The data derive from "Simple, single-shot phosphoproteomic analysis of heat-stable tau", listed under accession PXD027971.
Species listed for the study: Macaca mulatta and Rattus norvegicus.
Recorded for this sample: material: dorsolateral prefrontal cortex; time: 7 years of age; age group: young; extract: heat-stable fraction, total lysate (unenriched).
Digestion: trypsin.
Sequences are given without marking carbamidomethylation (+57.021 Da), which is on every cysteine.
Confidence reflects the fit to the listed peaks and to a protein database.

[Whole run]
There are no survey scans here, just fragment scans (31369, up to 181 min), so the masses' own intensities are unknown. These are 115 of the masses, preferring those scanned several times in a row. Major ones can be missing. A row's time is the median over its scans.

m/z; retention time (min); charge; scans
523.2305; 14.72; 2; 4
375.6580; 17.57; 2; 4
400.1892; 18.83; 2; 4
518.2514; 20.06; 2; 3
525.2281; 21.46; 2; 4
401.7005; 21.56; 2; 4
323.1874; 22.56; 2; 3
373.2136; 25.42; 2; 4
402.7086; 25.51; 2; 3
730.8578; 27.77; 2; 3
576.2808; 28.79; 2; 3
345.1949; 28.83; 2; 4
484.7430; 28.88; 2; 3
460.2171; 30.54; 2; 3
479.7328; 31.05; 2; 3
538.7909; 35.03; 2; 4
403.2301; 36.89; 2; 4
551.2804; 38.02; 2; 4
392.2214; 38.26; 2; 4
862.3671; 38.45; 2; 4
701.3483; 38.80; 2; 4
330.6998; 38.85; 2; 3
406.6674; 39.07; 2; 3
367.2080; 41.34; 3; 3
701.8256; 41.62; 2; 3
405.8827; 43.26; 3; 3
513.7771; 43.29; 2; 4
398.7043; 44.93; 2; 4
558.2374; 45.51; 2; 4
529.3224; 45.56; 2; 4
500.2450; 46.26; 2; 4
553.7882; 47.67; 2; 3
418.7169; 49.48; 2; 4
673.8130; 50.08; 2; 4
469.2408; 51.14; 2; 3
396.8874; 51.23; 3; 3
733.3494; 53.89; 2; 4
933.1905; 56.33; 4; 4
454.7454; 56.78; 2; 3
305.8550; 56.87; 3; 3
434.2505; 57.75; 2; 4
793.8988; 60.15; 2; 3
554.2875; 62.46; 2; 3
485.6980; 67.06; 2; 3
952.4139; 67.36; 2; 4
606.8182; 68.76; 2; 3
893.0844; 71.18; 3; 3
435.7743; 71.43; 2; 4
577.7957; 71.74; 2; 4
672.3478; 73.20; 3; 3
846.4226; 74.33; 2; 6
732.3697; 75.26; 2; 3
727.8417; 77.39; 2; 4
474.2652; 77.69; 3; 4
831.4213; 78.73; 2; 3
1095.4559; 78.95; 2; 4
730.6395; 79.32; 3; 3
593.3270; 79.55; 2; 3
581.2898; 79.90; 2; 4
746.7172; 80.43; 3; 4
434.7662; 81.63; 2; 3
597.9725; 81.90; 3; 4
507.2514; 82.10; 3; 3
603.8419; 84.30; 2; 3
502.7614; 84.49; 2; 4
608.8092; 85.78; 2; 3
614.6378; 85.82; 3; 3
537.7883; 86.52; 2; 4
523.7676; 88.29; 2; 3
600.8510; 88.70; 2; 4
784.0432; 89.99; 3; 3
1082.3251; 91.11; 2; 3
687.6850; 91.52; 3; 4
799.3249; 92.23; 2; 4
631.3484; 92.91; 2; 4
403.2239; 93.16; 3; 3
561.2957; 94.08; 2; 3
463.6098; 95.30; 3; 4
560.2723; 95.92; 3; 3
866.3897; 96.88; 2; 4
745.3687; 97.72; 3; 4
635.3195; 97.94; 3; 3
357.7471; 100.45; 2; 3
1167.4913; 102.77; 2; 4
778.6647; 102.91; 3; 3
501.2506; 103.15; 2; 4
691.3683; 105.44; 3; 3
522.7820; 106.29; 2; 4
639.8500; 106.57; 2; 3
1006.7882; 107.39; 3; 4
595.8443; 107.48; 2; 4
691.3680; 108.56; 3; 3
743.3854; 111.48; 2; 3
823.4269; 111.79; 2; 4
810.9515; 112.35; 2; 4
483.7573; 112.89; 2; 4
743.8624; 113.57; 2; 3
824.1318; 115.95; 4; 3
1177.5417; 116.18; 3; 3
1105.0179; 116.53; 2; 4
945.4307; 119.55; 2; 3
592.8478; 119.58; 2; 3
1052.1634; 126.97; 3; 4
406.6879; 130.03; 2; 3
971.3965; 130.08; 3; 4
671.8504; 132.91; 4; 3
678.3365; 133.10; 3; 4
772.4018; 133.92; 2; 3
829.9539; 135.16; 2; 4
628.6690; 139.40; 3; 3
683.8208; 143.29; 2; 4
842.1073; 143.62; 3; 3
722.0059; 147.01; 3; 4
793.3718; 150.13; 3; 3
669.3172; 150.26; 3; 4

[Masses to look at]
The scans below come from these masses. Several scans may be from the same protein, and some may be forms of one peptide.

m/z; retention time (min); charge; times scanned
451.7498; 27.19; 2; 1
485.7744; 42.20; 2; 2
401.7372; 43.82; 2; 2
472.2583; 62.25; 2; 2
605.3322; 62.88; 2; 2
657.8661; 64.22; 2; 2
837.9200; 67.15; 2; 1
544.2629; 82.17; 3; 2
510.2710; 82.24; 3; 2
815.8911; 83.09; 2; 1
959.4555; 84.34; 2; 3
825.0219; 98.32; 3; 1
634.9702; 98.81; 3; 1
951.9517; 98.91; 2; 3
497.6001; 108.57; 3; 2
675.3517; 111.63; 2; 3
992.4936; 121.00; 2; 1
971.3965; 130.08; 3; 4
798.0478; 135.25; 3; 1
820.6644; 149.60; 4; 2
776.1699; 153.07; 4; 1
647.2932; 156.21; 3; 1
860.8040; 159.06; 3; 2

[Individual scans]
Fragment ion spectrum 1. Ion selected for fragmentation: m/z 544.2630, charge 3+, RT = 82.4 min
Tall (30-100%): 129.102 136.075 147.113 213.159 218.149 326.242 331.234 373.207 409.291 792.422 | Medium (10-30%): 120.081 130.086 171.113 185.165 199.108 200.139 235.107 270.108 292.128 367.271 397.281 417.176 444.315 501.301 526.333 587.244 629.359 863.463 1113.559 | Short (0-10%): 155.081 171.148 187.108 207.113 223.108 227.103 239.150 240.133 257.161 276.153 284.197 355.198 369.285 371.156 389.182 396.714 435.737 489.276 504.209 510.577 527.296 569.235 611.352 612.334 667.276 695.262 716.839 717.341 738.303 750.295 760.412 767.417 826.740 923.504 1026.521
Peak identities: immonium F 120.081, y1-H2O 129.102, y1-NH3 130.086, immonium Y 136.075, y1 147.113, internal PG 155.081, a2 171.113, y3²⁺ 187.108, b2 199.108, internal FS-CO 207.113, internal PE 227.103, internal FS 235.107, internal QK 257.161, internal PGD 270.108, y2 276.153, internal YQ 292.128, y3-H2O 355.198, b4 371.156, y3 373.207, y6²⁺ 396.714, internal PGDF 417.176, y4 501.301, internal PGDFS 504.209, y13³⁺ 510.577, b6-H2O 587.244, y5-H2O 611.352, y5-NH3 612.334, y5 629.359, internal PGDFSY 667.276, y12²⁺ 716.839, y12²⁺ M+1 717.341, y6 792.422, y7 863.463, y8 1026.521, y9 1113.559
Best hit: TPGDFSYAYQKPEK
Est. probability: 99%

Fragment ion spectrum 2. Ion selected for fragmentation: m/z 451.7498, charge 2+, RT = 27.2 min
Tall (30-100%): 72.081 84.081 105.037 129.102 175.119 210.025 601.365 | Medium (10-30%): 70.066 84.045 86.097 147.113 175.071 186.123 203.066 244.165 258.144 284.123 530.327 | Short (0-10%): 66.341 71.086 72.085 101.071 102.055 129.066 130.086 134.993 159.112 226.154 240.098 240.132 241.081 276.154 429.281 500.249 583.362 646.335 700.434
Peak identities: immonium P 70.066, immonium V 72.081, immonium K-NH3 84.081, y1-H2O 129.102, y1-NH3 130.086, y1 147.113, a2 175.071, internal GK 186.123, b2 203.066, y2-H2O 226.154, internal SVA-H2O 240.132, y2 244.165, internal SVA 258.144, b3-H2O 284.123, y4 429.281, y5 530.327, y6 601.365, y7 700.434
Best hit: DSVATGKPK
Est. probability: 99%

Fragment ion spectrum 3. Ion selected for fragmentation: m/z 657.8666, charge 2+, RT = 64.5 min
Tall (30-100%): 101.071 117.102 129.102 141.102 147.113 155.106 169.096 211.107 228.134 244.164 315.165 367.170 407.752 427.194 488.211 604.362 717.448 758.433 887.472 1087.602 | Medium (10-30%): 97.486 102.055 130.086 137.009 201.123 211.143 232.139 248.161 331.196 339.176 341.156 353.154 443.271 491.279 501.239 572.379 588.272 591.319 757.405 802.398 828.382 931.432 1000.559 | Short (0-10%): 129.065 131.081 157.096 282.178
Peak identities: immonium Q 101.071, immonium E 102.055, y1-H2O 129.102, y1-NH3 130.086, y1 147.113, b2-NH3 211.107, b2 228.134, y2 244.164, b3 315.165, y3 331.196, y5 572.379, y7 758.433, y8 887.472, y9 1000.559, y10 1087.602
Best hit: VQSLEGEKLSPK
Est. probability: 99%

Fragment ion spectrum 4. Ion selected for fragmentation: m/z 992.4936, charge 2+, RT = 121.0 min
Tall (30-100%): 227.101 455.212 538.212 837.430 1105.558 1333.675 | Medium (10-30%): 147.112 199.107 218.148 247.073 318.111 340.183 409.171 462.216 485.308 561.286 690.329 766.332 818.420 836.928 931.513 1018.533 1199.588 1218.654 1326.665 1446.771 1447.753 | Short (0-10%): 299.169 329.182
Peak identities: y1 147.112, internal EP-CO 199.107, y2 218.148, internal EP 227.101, y3-H2O 329.182, internal PEL 340.183, b4 409.171, internal PELD 455.212, y4 462.216, b5 538.212, y5 561.286, y6 690.329, b7 766.332, y7 818.420, y15²⁺ 836.928, y8 931.513, y9 1018.533, y10 1105.558, y11 1218.654, y12 1333.675, y13 1446.771
Best hit: [Gln->pyro-Glu]-QAEPELDLSSIKEVDEAK
Est. probability: 99%

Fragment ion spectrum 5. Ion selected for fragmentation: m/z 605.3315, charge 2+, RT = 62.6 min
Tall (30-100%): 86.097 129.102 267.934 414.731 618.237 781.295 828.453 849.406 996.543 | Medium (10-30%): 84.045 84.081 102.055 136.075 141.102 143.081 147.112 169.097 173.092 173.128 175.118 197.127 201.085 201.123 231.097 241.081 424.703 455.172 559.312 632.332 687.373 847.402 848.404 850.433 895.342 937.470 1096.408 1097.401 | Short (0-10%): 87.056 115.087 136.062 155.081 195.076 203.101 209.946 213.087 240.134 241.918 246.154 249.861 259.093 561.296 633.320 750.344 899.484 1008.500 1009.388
Peak identities: immonium E-H2O 84.045, immonium E 102.055, a2 115.087, b2 143.081, y1 175.118, internal AAP 240.134, y8²⁺ 414.731, y5 561.296, y6 632.332, y8 828.453, y9 899.484, y10 996.543
Best hit: AAAPAPVAEAVSR
Est. probability: 99%

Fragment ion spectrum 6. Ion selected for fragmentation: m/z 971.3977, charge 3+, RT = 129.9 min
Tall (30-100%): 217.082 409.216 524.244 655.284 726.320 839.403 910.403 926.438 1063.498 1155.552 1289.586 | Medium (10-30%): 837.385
Peak identities: b2 217.082, y3 409.216, y4 524.244, y5 655.284, y6 726.320, y7 839.403, y16-H3PO4²⁺ 910.403, y8 926.438, y9 1063.498, y11 1289.586
Best hit: SEQSSM[Oxidation]SIEFGQES[Phospho]PEHSLAMDFSR
Est. probability: 85%

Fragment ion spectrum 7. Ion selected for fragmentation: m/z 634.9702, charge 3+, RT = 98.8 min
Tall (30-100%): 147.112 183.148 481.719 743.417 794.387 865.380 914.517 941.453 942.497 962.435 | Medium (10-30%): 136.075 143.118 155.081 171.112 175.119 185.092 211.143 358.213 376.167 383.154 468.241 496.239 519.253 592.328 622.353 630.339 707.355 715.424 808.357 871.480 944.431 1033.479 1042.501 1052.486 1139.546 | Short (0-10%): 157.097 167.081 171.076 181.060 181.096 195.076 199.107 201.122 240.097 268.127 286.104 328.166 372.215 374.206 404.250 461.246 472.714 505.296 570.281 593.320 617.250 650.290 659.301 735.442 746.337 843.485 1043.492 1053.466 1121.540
Peak identities: immonium Y 136.075, y1 147.112, b3-H2O 286.104, internal PLY 374.206, b4-H2O 383.154, y4 404.250, b5-H2O 496.239, y5 505.296, y11²⁺ 570.281, y6 592.328, b6-H2O 659.301, y7 707.355, b7-H2O 746.337, y8 794.387, y9 941.453, b9-H2O 944.431, b9 962.435, y10 1042.501, y11-H2O 1121.540, y11 1139.546
Best hit: ESSPLYSPTFSDSTSAVK
Est. probability: 99%
Apparently also in the isolation window: TARPFGIQAPGGTSQMER/3 at m/z 635.32, with y1 175.119, y5 650.290, b7 743.417, y7 808.357, y8 865.380, b8 871.480

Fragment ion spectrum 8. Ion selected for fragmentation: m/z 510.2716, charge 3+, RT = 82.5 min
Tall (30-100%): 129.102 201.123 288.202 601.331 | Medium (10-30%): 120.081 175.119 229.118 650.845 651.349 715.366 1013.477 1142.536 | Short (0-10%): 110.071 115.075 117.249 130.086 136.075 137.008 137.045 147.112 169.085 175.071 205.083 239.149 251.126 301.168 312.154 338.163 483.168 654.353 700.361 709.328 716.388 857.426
Peak identities: y1 175.119, a2 201.123, b2 229.118, y2 288.202, y5²⁺ 301.168, b3-H2O 312.154, y5 601.331, y11²⁺ 650.845, y11²⁺ M+1 651.349, y6-H2O 654.353, y12²⁺ 715.366, b7 857.426
Best hit: VETLREEAPTDLR
Est. probability: 99%

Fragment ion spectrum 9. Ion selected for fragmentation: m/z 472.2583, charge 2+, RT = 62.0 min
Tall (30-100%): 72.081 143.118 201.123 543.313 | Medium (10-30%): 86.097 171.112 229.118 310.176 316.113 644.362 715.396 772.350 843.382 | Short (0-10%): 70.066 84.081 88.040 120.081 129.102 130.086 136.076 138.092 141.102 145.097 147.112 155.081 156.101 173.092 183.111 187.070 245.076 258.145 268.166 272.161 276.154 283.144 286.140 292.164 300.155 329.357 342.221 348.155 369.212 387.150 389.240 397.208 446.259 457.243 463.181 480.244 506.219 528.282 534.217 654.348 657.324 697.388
Peak identities: immonium P 70.066, immonium K-NH3 84.081, immonium L/I 86.097, a1 88.040, y1-H2O 129.102, y1-NH3 130.086, internal AT-CO 145.097, y1 147.112, internal PG 155.081, internal AT 173.092, a2 201.123, b2 229.118, y2-H2O 258.145, internal PGL 268.166, y5²⁺ 272.161, y2 276.154, b3 300.155, internal TPGL 369.212, y3 389.240, internal PGLE 397.208, y4 446.259, b5-H2O 480.244, y5 543.313, y6 644.362, y7-H2O 697.388, y7 715.396
Best hit: DLATPGLEK
Est. probability: 99%
Apparently also in the isolation window: VADEAFYK/2 at m/z 471.73, with b2 171.112, b3 286.140, y2 310.176, y3 457.243, y4 528.282, y5 657.324, y6 772.350, y7 843.382

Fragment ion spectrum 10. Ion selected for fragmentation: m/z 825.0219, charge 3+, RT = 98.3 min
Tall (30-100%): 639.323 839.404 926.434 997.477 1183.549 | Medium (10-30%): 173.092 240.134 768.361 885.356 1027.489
Peak identities: b2 173.092, y5 639.323, y6 768.361, y7 839.404, b9-H3PO4 885.356, y8 926.434, y9 997.477, y11 1183.549
Best hit: TAACHTSSS[Phospho]PPIDAASAEPYGFR
Est. probability: 55%
Lower-ranked matches: TAACHTSS[Phospho]SPPIDAASAEPYGFR [15%]; TAACHTS[Phospho]SSPPIDAASAEPYGFR [10%]; TAACHT[Phospho]SSSPPIDAASAEPYGFR [5%]
Localization is not certain.

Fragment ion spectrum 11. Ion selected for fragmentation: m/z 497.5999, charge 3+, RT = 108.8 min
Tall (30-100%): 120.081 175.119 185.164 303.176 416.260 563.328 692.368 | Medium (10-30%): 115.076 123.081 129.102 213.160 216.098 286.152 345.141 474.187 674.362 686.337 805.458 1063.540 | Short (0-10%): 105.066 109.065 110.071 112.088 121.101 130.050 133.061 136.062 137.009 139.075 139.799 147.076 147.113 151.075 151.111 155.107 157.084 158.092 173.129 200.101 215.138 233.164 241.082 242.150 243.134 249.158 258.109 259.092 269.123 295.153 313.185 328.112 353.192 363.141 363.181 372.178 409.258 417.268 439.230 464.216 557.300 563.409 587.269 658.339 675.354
Peak identities: immonium R-NH3 112.088, immonium F 120.081, y1-NH3 158.092, y1 175.119, a2 185.164, b2 213.160, internal EI-CO 215.138, internal SQ 216.098, internal EE-H2O 241.082, internal IQ 242.150, internal EI 243.134, internal QE 258.109, internal EE 259.092, y2-NH3 286.152, y2 303.176, internal SQE 345.141, internal EEI 372.178, y3 416.260, b5 557.300, y4 563.328, a6 658.339, y5-H2O 674.362, y5-NH3 675.354, b6 686.337, y5 692.368, y6 805.458, y8 1063.540
Best hit: LVSQEEIEFIQR
Est. probability: 99%

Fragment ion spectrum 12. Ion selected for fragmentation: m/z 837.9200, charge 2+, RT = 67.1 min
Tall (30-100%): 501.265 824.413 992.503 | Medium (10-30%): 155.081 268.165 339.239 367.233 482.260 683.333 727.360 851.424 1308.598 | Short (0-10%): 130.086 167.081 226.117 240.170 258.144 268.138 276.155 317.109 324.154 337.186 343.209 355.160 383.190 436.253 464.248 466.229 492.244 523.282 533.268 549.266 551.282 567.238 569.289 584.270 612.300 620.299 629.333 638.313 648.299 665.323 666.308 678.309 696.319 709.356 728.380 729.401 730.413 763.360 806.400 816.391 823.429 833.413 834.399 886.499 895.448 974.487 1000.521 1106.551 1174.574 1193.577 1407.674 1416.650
Peak identities: y1-NH3 130.086, b2 155.081, internal PQ 226.117, a3 240.170, y2-H2O 258.144, b3 268.165, y2 276.155, internal DSN 317.109, internal PPE 324.154, a4 339.239, internal EPQ 355.160, b4 367.233, b5-H2O 464.248, b5 482.260, internal PAPPE 492.244, y4 501.265, internal PPEPQ 549.266, b6-H2O 551.282, b6 569.289, y5-H2O 612.300, b7-H2O 665.323, b7-NH3 666.308, internal PPEPQE 678.309, b7 683.333, y6-H2O 709.356, y6 727.360, b8-NH3 763.360, y7-H2O 806.400, a9 823.429, y7 824.413, b9-H2O 833.413, b9-NH3 834.399, b9 851.424, y8 895.448, y9-H2O 974.487, y9 992.503, y10 1106.551, b12 1174.574, y11 1193.577, y12 1308.598, y13 1407.674
Best hit: PGLVDSNPAPPEPQEK
Est. probability: 99%

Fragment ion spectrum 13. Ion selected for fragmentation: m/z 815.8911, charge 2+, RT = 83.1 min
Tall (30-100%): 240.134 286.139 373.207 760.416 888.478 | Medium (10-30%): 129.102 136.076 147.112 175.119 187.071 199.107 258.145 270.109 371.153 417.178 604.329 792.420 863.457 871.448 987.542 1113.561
Same neutral mass as scan 1, in a different charge state. Recurring here: that scan's b2, b4, y1, y3, y6, y7 and y9.
Peak identities: y1-H2O 129.102, immonium Y 136.076, y1 147.112, b2 199.107, y2-H2O 258.145, internal PGD 270.109, b4 371.153, y3 373.207, internal PGDF 417.178, y6 792.420, y7 863.457, y9 1113.561
Best hit: TPGDFSYAYQKPEK
Est. probability: 99%

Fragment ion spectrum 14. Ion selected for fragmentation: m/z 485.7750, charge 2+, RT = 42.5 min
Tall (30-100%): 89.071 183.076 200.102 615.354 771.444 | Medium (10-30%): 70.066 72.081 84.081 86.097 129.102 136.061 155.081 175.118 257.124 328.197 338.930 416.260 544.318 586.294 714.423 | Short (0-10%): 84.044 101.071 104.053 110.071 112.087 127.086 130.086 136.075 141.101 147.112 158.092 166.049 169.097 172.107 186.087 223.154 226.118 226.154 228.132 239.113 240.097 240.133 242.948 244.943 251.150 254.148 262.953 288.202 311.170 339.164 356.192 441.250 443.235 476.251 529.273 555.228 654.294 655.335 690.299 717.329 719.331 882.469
Peak identities: immonium V 72.081, immonium Q-NH3 84.044, immonium L/I 86.097, immonium Q 101.071, immonium R-NH3 112.087, y1-NH3 158.092, a2 172.107, y1 175.118, b2-NH3 183.076, internal QG 186.087, b2 200.102, internal GVA 228.132, b3-H2O 239.113, b3-NH3 240.097, b3 257.124, y2 288.202, a4 328.197, b4-NH3 339.164, b4 356.192, y4 416.260, y5 544.318, y6 615.354, y7 714.423, y8 771.444, y9-NH3 882.469
Best hit: AQGVAQGAIR
Est. probability: 99%

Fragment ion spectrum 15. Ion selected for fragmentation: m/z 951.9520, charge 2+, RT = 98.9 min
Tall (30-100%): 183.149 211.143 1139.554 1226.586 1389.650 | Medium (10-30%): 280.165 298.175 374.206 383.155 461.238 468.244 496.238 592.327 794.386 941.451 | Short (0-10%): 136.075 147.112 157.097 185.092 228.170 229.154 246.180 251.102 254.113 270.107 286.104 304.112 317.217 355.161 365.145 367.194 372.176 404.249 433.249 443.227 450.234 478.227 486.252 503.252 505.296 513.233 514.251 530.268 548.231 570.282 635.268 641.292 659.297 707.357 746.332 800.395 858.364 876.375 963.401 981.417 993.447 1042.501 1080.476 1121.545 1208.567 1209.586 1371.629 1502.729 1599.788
The same neutral mass as scan 7, at another charge and at about the same time. Recurring here: that scan's y5, y6, y7, y8, y9, y10, y11 and y11²⁺.
Peak identities: immonium Y 136.075, y1 147.112, internal SP-CO 157.097, internal PL-CO 183.149, internal SP 185.092, internal PL 211.143, y2-H2O 228.170, y2-NH3 229.154, y2 246.180, internal YS 251.102, internal SPL-H2O 280.165, b3-H2O 286.104, internal SPL 298.175, b3 304.112, y3 317.217, internal PLY 374.206, b4-H2O 383.155, y4 404.249, internal SPLY 461.238, a5 486.252, b5-H2O 496.238, y5 505.296, b5 514.251, internal PTFSD 548.231, y11²⁺ 570.282, y6 592.327, internal PTFSDS 635.268, b6-H2O 659.297, y7 707.357, b7-H2O 746.332, y8 794.386, y15²⁺ 800.395, y9 941.451, y10 1042.501, y11-H2O 1121.545, y11 1139.554, y12-H2O 1208.567, y12 1226.586, y13-H2O 1371.629, y13 1389.650, y14 1502.729, y15 1599.788
Best hit: ESSPLYSPTFSDSTSAVK
Est. probability: 99%

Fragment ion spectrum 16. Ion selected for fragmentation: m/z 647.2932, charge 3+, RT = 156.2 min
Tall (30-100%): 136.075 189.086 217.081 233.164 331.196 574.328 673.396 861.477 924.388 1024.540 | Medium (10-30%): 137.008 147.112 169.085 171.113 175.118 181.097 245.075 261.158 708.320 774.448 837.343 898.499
Peak identities: y1 147.112, a2 189.086, b2 217.081, y3 331.196, y6 708.320, y8 924.388
Best hit: SESELIDELSEDFDPSK
Est. probability: 90%

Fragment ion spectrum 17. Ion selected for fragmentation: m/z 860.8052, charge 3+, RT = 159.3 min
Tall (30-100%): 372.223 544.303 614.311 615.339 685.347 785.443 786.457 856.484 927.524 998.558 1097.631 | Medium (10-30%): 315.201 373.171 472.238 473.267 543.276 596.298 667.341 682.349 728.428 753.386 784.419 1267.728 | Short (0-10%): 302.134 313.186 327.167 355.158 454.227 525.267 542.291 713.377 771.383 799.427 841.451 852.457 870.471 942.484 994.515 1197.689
Peak identities: b3 302.134, internal AVAA 313.186, y3 315.201, internal ATGP 327.167, b4-H2O 355.158, y4 372.223, b4 373.171, b5-H2O 454.227, b5 472.238, y5 473.267, b6-H2O 525.267, b6 543.276, y6 544.303, b7-H2O 596.298, b7 614.311, y7 615.339, b8-H2O 667.341, b8 685.347, y8 728.428, b9 784.419, y9 785.443, y10 856.484, y21²⁺ 870.471, y11 927.524, b11 942.484, y12 998.558, y13 1097.631, y15 1267.728
Best hit: ATEAVAAAVGTGAATAAVVAAAGIAATGPAK
Est. probability: 99%

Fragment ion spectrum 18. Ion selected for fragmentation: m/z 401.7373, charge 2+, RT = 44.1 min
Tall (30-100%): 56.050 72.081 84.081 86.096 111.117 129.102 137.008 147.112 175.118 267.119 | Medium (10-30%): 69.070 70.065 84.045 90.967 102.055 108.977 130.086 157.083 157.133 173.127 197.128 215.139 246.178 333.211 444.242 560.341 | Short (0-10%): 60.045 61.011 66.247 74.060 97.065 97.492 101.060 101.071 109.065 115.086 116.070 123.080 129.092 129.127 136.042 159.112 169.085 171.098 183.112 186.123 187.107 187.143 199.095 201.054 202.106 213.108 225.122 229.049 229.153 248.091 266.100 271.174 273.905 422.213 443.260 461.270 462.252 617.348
Peak identities: immonium S 60.045, immonium V 72.081, immonium E-H2O 84.045, immonium K-NH3 84.081, immonium L/I 86.096, immonium Q 101.071, a1 102.055, y1-H2O 129.102, y1-NH3 130.086, y1 147.112, a2 215.139, b2-H2O 225.122, y2-NH3 229.153, y2 246.178, y3 333.211, y4-H2O 443.260, y4-NH3 444.242, y4 461.270, y5 560.341
Best hit: ELVQSVK
Est. probability: 99%

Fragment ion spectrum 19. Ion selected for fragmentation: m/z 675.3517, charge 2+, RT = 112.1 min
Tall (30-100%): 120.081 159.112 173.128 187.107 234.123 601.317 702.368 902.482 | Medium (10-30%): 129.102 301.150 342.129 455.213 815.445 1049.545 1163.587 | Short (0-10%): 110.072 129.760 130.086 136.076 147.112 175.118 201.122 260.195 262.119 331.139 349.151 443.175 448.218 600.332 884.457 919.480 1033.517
Peak identities: immonium F 120.081, y1-H2O 129.102, y1-NH3 130.086, y1 147.112, a2 159.112, internal SL-CO 173.128, b2 187.107, internal SL 201.122, internal NF-CO 234.123, y2 260.195, internal NF 262.119, b3 301.150, internal NFS-H2O 331.139, internal PN[Deamidated]E 342.129, internal NFS 349.151, internal TPN[Deamidated]E 443.175, b4 448.218, internal PN[Deamidated]EI 455.213, y5 601.317, y6 702.368, y7 815.445, y8-H2O 884.457, y8 902.482, y9 1049.545, y10 1163.587
Best hit: SVNFSLTPN[Deamidated]EIK
Est. probability: 95%

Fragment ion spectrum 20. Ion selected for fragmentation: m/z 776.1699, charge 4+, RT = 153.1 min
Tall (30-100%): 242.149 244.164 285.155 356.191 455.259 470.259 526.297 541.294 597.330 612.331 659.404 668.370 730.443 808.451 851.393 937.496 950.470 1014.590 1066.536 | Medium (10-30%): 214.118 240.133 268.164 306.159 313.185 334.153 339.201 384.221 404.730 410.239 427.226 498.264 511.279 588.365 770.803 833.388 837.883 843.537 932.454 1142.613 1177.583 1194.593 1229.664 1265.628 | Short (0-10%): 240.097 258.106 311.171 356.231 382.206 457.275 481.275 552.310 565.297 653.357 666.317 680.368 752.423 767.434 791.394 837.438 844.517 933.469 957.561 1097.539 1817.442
Peak identities: internal AAA 214.118, internal QE-H2O 240.097, internal PAA 240.133, b3 242.149, y2 244.164, internal QE 258.106, internal PVA 268.164, internal AAAA 285.155, b4 313.185, internal PAAV 339.201, b5 384.221, y8²⁺ 404.730, internal PAAVA 410.239, b6 455.259, y4 470.259, internal PAAVAA 481.275, b7 526.297, y5 541.294, internal PVAAPE 565.297, b8 597.330, y6 612.331, b9 668.370, b10 767.434, y8 808.451, y9 937.496, y10 1066.536, y11 1194.593, y12 1265.628
Best hit: AVAAAAAAAVTPAAVAAATTTLAQEEPVAAPEPK selected as M+1
Est. probability: 99%

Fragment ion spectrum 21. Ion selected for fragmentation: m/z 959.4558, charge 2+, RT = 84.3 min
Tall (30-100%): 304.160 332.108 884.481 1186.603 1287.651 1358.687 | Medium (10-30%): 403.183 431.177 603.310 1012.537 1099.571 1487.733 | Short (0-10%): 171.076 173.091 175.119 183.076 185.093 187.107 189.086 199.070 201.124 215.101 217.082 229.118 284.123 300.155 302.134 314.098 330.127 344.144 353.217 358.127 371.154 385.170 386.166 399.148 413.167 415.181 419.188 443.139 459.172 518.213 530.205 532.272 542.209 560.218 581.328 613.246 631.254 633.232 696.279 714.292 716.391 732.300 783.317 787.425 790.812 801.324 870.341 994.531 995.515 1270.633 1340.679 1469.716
Peak identities: internal AT 173.091, y1 175.119, internal DV-CO 187.107, a2 189.086, b2-H2O 199.070, internal VE-CO 201.124, internal DV 215.101, b2 217.082, internal VE 229.118, internal EAT-H2O 284.123, internal VEA 300.155, internal EAT 302.134, y2 304.160, b3-H2O 314.098, internal DDV 330.127, b3 332.108, internal DVE 344.144, internal PALA 353.217, a4 403.183, b4-H2O 413.167, internal DVEA 415.181, y3 419.188, b4 431.177, internal DDVE 459.172, y4 532.272, b5-H2O 542.209, b5 560.218, internal PALALD 581.328, y5 603.310, b6-H2O 613.246, b6 631.254, b7-H2O 714.292, y6 716.391, b7 732.300, y7 787.425, b8-H2O 801.324, y8 884.481, y9-H2O 994.531, y9-NH3 995.515, y9 1012.537, y10 1099.571, y11 1186.603, y12-NH3 1270.633, y12 1287.651, y13-H2O 1340.679, y13 1358.687, y14-H2O 1469.716, y14 1487.733
Best hit: TDDVEATSSQPALALDER
Est. probability: 99%

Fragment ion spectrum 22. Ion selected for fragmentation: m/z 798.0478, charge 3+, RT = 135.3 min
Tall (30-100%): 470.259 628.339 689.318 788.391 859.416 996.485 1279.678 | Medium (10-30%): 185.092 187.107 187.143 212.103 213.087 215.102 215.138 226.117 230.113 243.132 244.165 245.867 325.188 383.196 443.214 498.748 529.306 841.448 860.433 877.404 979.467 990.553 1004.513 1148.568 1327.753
Peak identities: internal TI-CO 187.143, b2-H2O 212.103, b2-NH3 213.087, internal TI 215.138, b2 230.113, b3-H2O 325.188, b4-NH3 383.196, y9²⁺ 498.748, y6 689.318, y7 788.391, y8 859.416, y9-NH3 979.467, y9 996.485, y12 1279.678
Best hit: QTIGNS[Phospho]CGTIGLIHAVANNQDK selected as M+1
Est. probability: 70%
Lower-ranked matches: QTIGNSCGT[Phospho]IGLIHAVANNQDK selected as M+1 [20%]
Localization is not certain.

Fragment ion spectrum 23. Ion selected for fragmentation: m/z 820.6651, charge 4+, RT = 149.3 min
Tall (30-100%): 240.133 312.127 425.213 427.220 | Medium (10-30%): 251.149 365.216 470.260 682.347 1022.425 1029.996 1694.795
Peak identities: internal HL 251.149, b3 312.127, internal PPAV 365.216, b4 425.213, internal PTEV 427.220, y9 1022.425, y19²⁺ 1029.996, y15 1694.795
Best hit: SSHLPTEVIEKPPAVPVSFEISDAKDDSER
Est. probability: 60%

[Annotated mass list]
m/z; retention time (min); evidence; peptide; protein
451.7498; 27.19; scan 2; DSVATGKPK; Microtubule-associated protein 1B (G7MU92)
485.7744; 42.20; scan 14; AQGVAQGAIR; LAMB2
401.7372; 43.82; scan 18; ELVQSVK; LAMB2
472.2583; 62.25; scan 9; DLATPGLEK; Microtubule-associated protein 1B (G7MU92)
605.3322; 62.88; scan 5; AAAPAPVAEAVSR; CAST
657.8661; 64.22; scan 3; VQSLEGEKLSPK; Microtubule-associated protein 1B (G7MU92)
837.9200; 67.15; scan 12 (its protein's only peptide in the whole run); PGLVDSNPAPPEPQEK; Cytochrome c oxidase copper chaperone COX17 (G7MKE6) (rests on one peptide)
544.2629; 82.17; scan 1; TPGDFSYAYQKPEK; Microtubule-associated protein 1B (G7MU92)
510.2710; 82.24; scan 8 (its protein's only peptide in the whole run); VETLREEAPTDLR; BSDC1 (rests on one peptide)
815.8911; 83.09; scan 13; TPGDFSYAYQKPEK; Microtubule-associated protein 1B (G7MU92)
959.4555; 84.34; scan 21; TDDVEATSSQPALALDER; Microtubule-associated protein 1B (G7MU92)
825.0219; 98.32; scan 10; TAACHTSSS[Phospho]PPIDAASAEPYGFR (site uncertain); Microtubule-associated protein 1B (G7MU92)
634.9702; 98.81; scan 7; ESSPLYSPTFSDSTSAVK; Microtubule-associated protein 1B (G7MU92)
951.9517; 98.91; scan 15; ESSPLYSPTFSDSTSAVK; Microtubule-associated protein 1B (G7MU92)
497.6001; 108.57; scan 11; LVSQEEIEFIQR; MRPS36
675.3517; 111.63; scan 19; SVNFSLTPN[Deamidated]EIK; Microtubule-associated protein 1B (G7MU92)
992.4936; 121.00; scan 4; [Gln->pyro-Glu]-QAEPELDLSSIKEVDEAK; CAST
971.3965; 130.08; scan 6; SEQSSM[Oxidation]SIEFGQES[Phospho]PEHSLAMDFSR; Microtubule-associated protein 1B (G7MU92)
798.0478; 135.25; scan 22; QTIGNS[Phospho]CGTIGLIHAVANNQDK selected as M+1 (site uncertain); UCHL1
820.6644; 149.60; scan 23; SSHLPTEVIEKPPAVPVSFEISDAKDDSER (uncertain); Microtubule-associated protein 1B (G7MU92), if the peptide is right
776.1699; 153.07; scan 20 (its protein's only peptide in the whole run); AVAAAAAAAVTPAAVAAATTTLAQEEPVAAPEPK selected as M+1; SRRM1 (rests on one peptide)
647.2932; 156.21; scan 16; SESELIDELSEDFDPSK; CAST
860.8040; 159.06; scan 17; ATEAVAAAVGTGAATAAVVAAAGIAATGPAK; Microtubule-associated protein 1B (G7MU92)

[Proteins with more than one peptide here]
- Scans 1, 2, 3, 6, 7, 9, 10, 13, 15, 17, 19 and 21: 10 peptides of Microtubule-associated protein 1B (EGK_16567, G7MU92). These scans cover residues 769-777, 791-821, 1276-1287, 1478-1495, 1640-1664, 1770-1781, 1791-1808, 1811-1833, 1850-1858 and 1864-1877 of its 2468 residues. Scan 23 may belong here too.
- Scans 4, 5 and 16: 3 peptides of Calpastatin (CAST, A0A1D5QBH0). These scans cover residues 370-387, 432-448 and 465-477 of its 781 residues.
- Scans 14 and 18: 2 peptides of Laminin subunit beta-2 (LAMB2, I0FRM8). These scans cover residues 1514-1520 and 1617-1626 of its 1798 residues.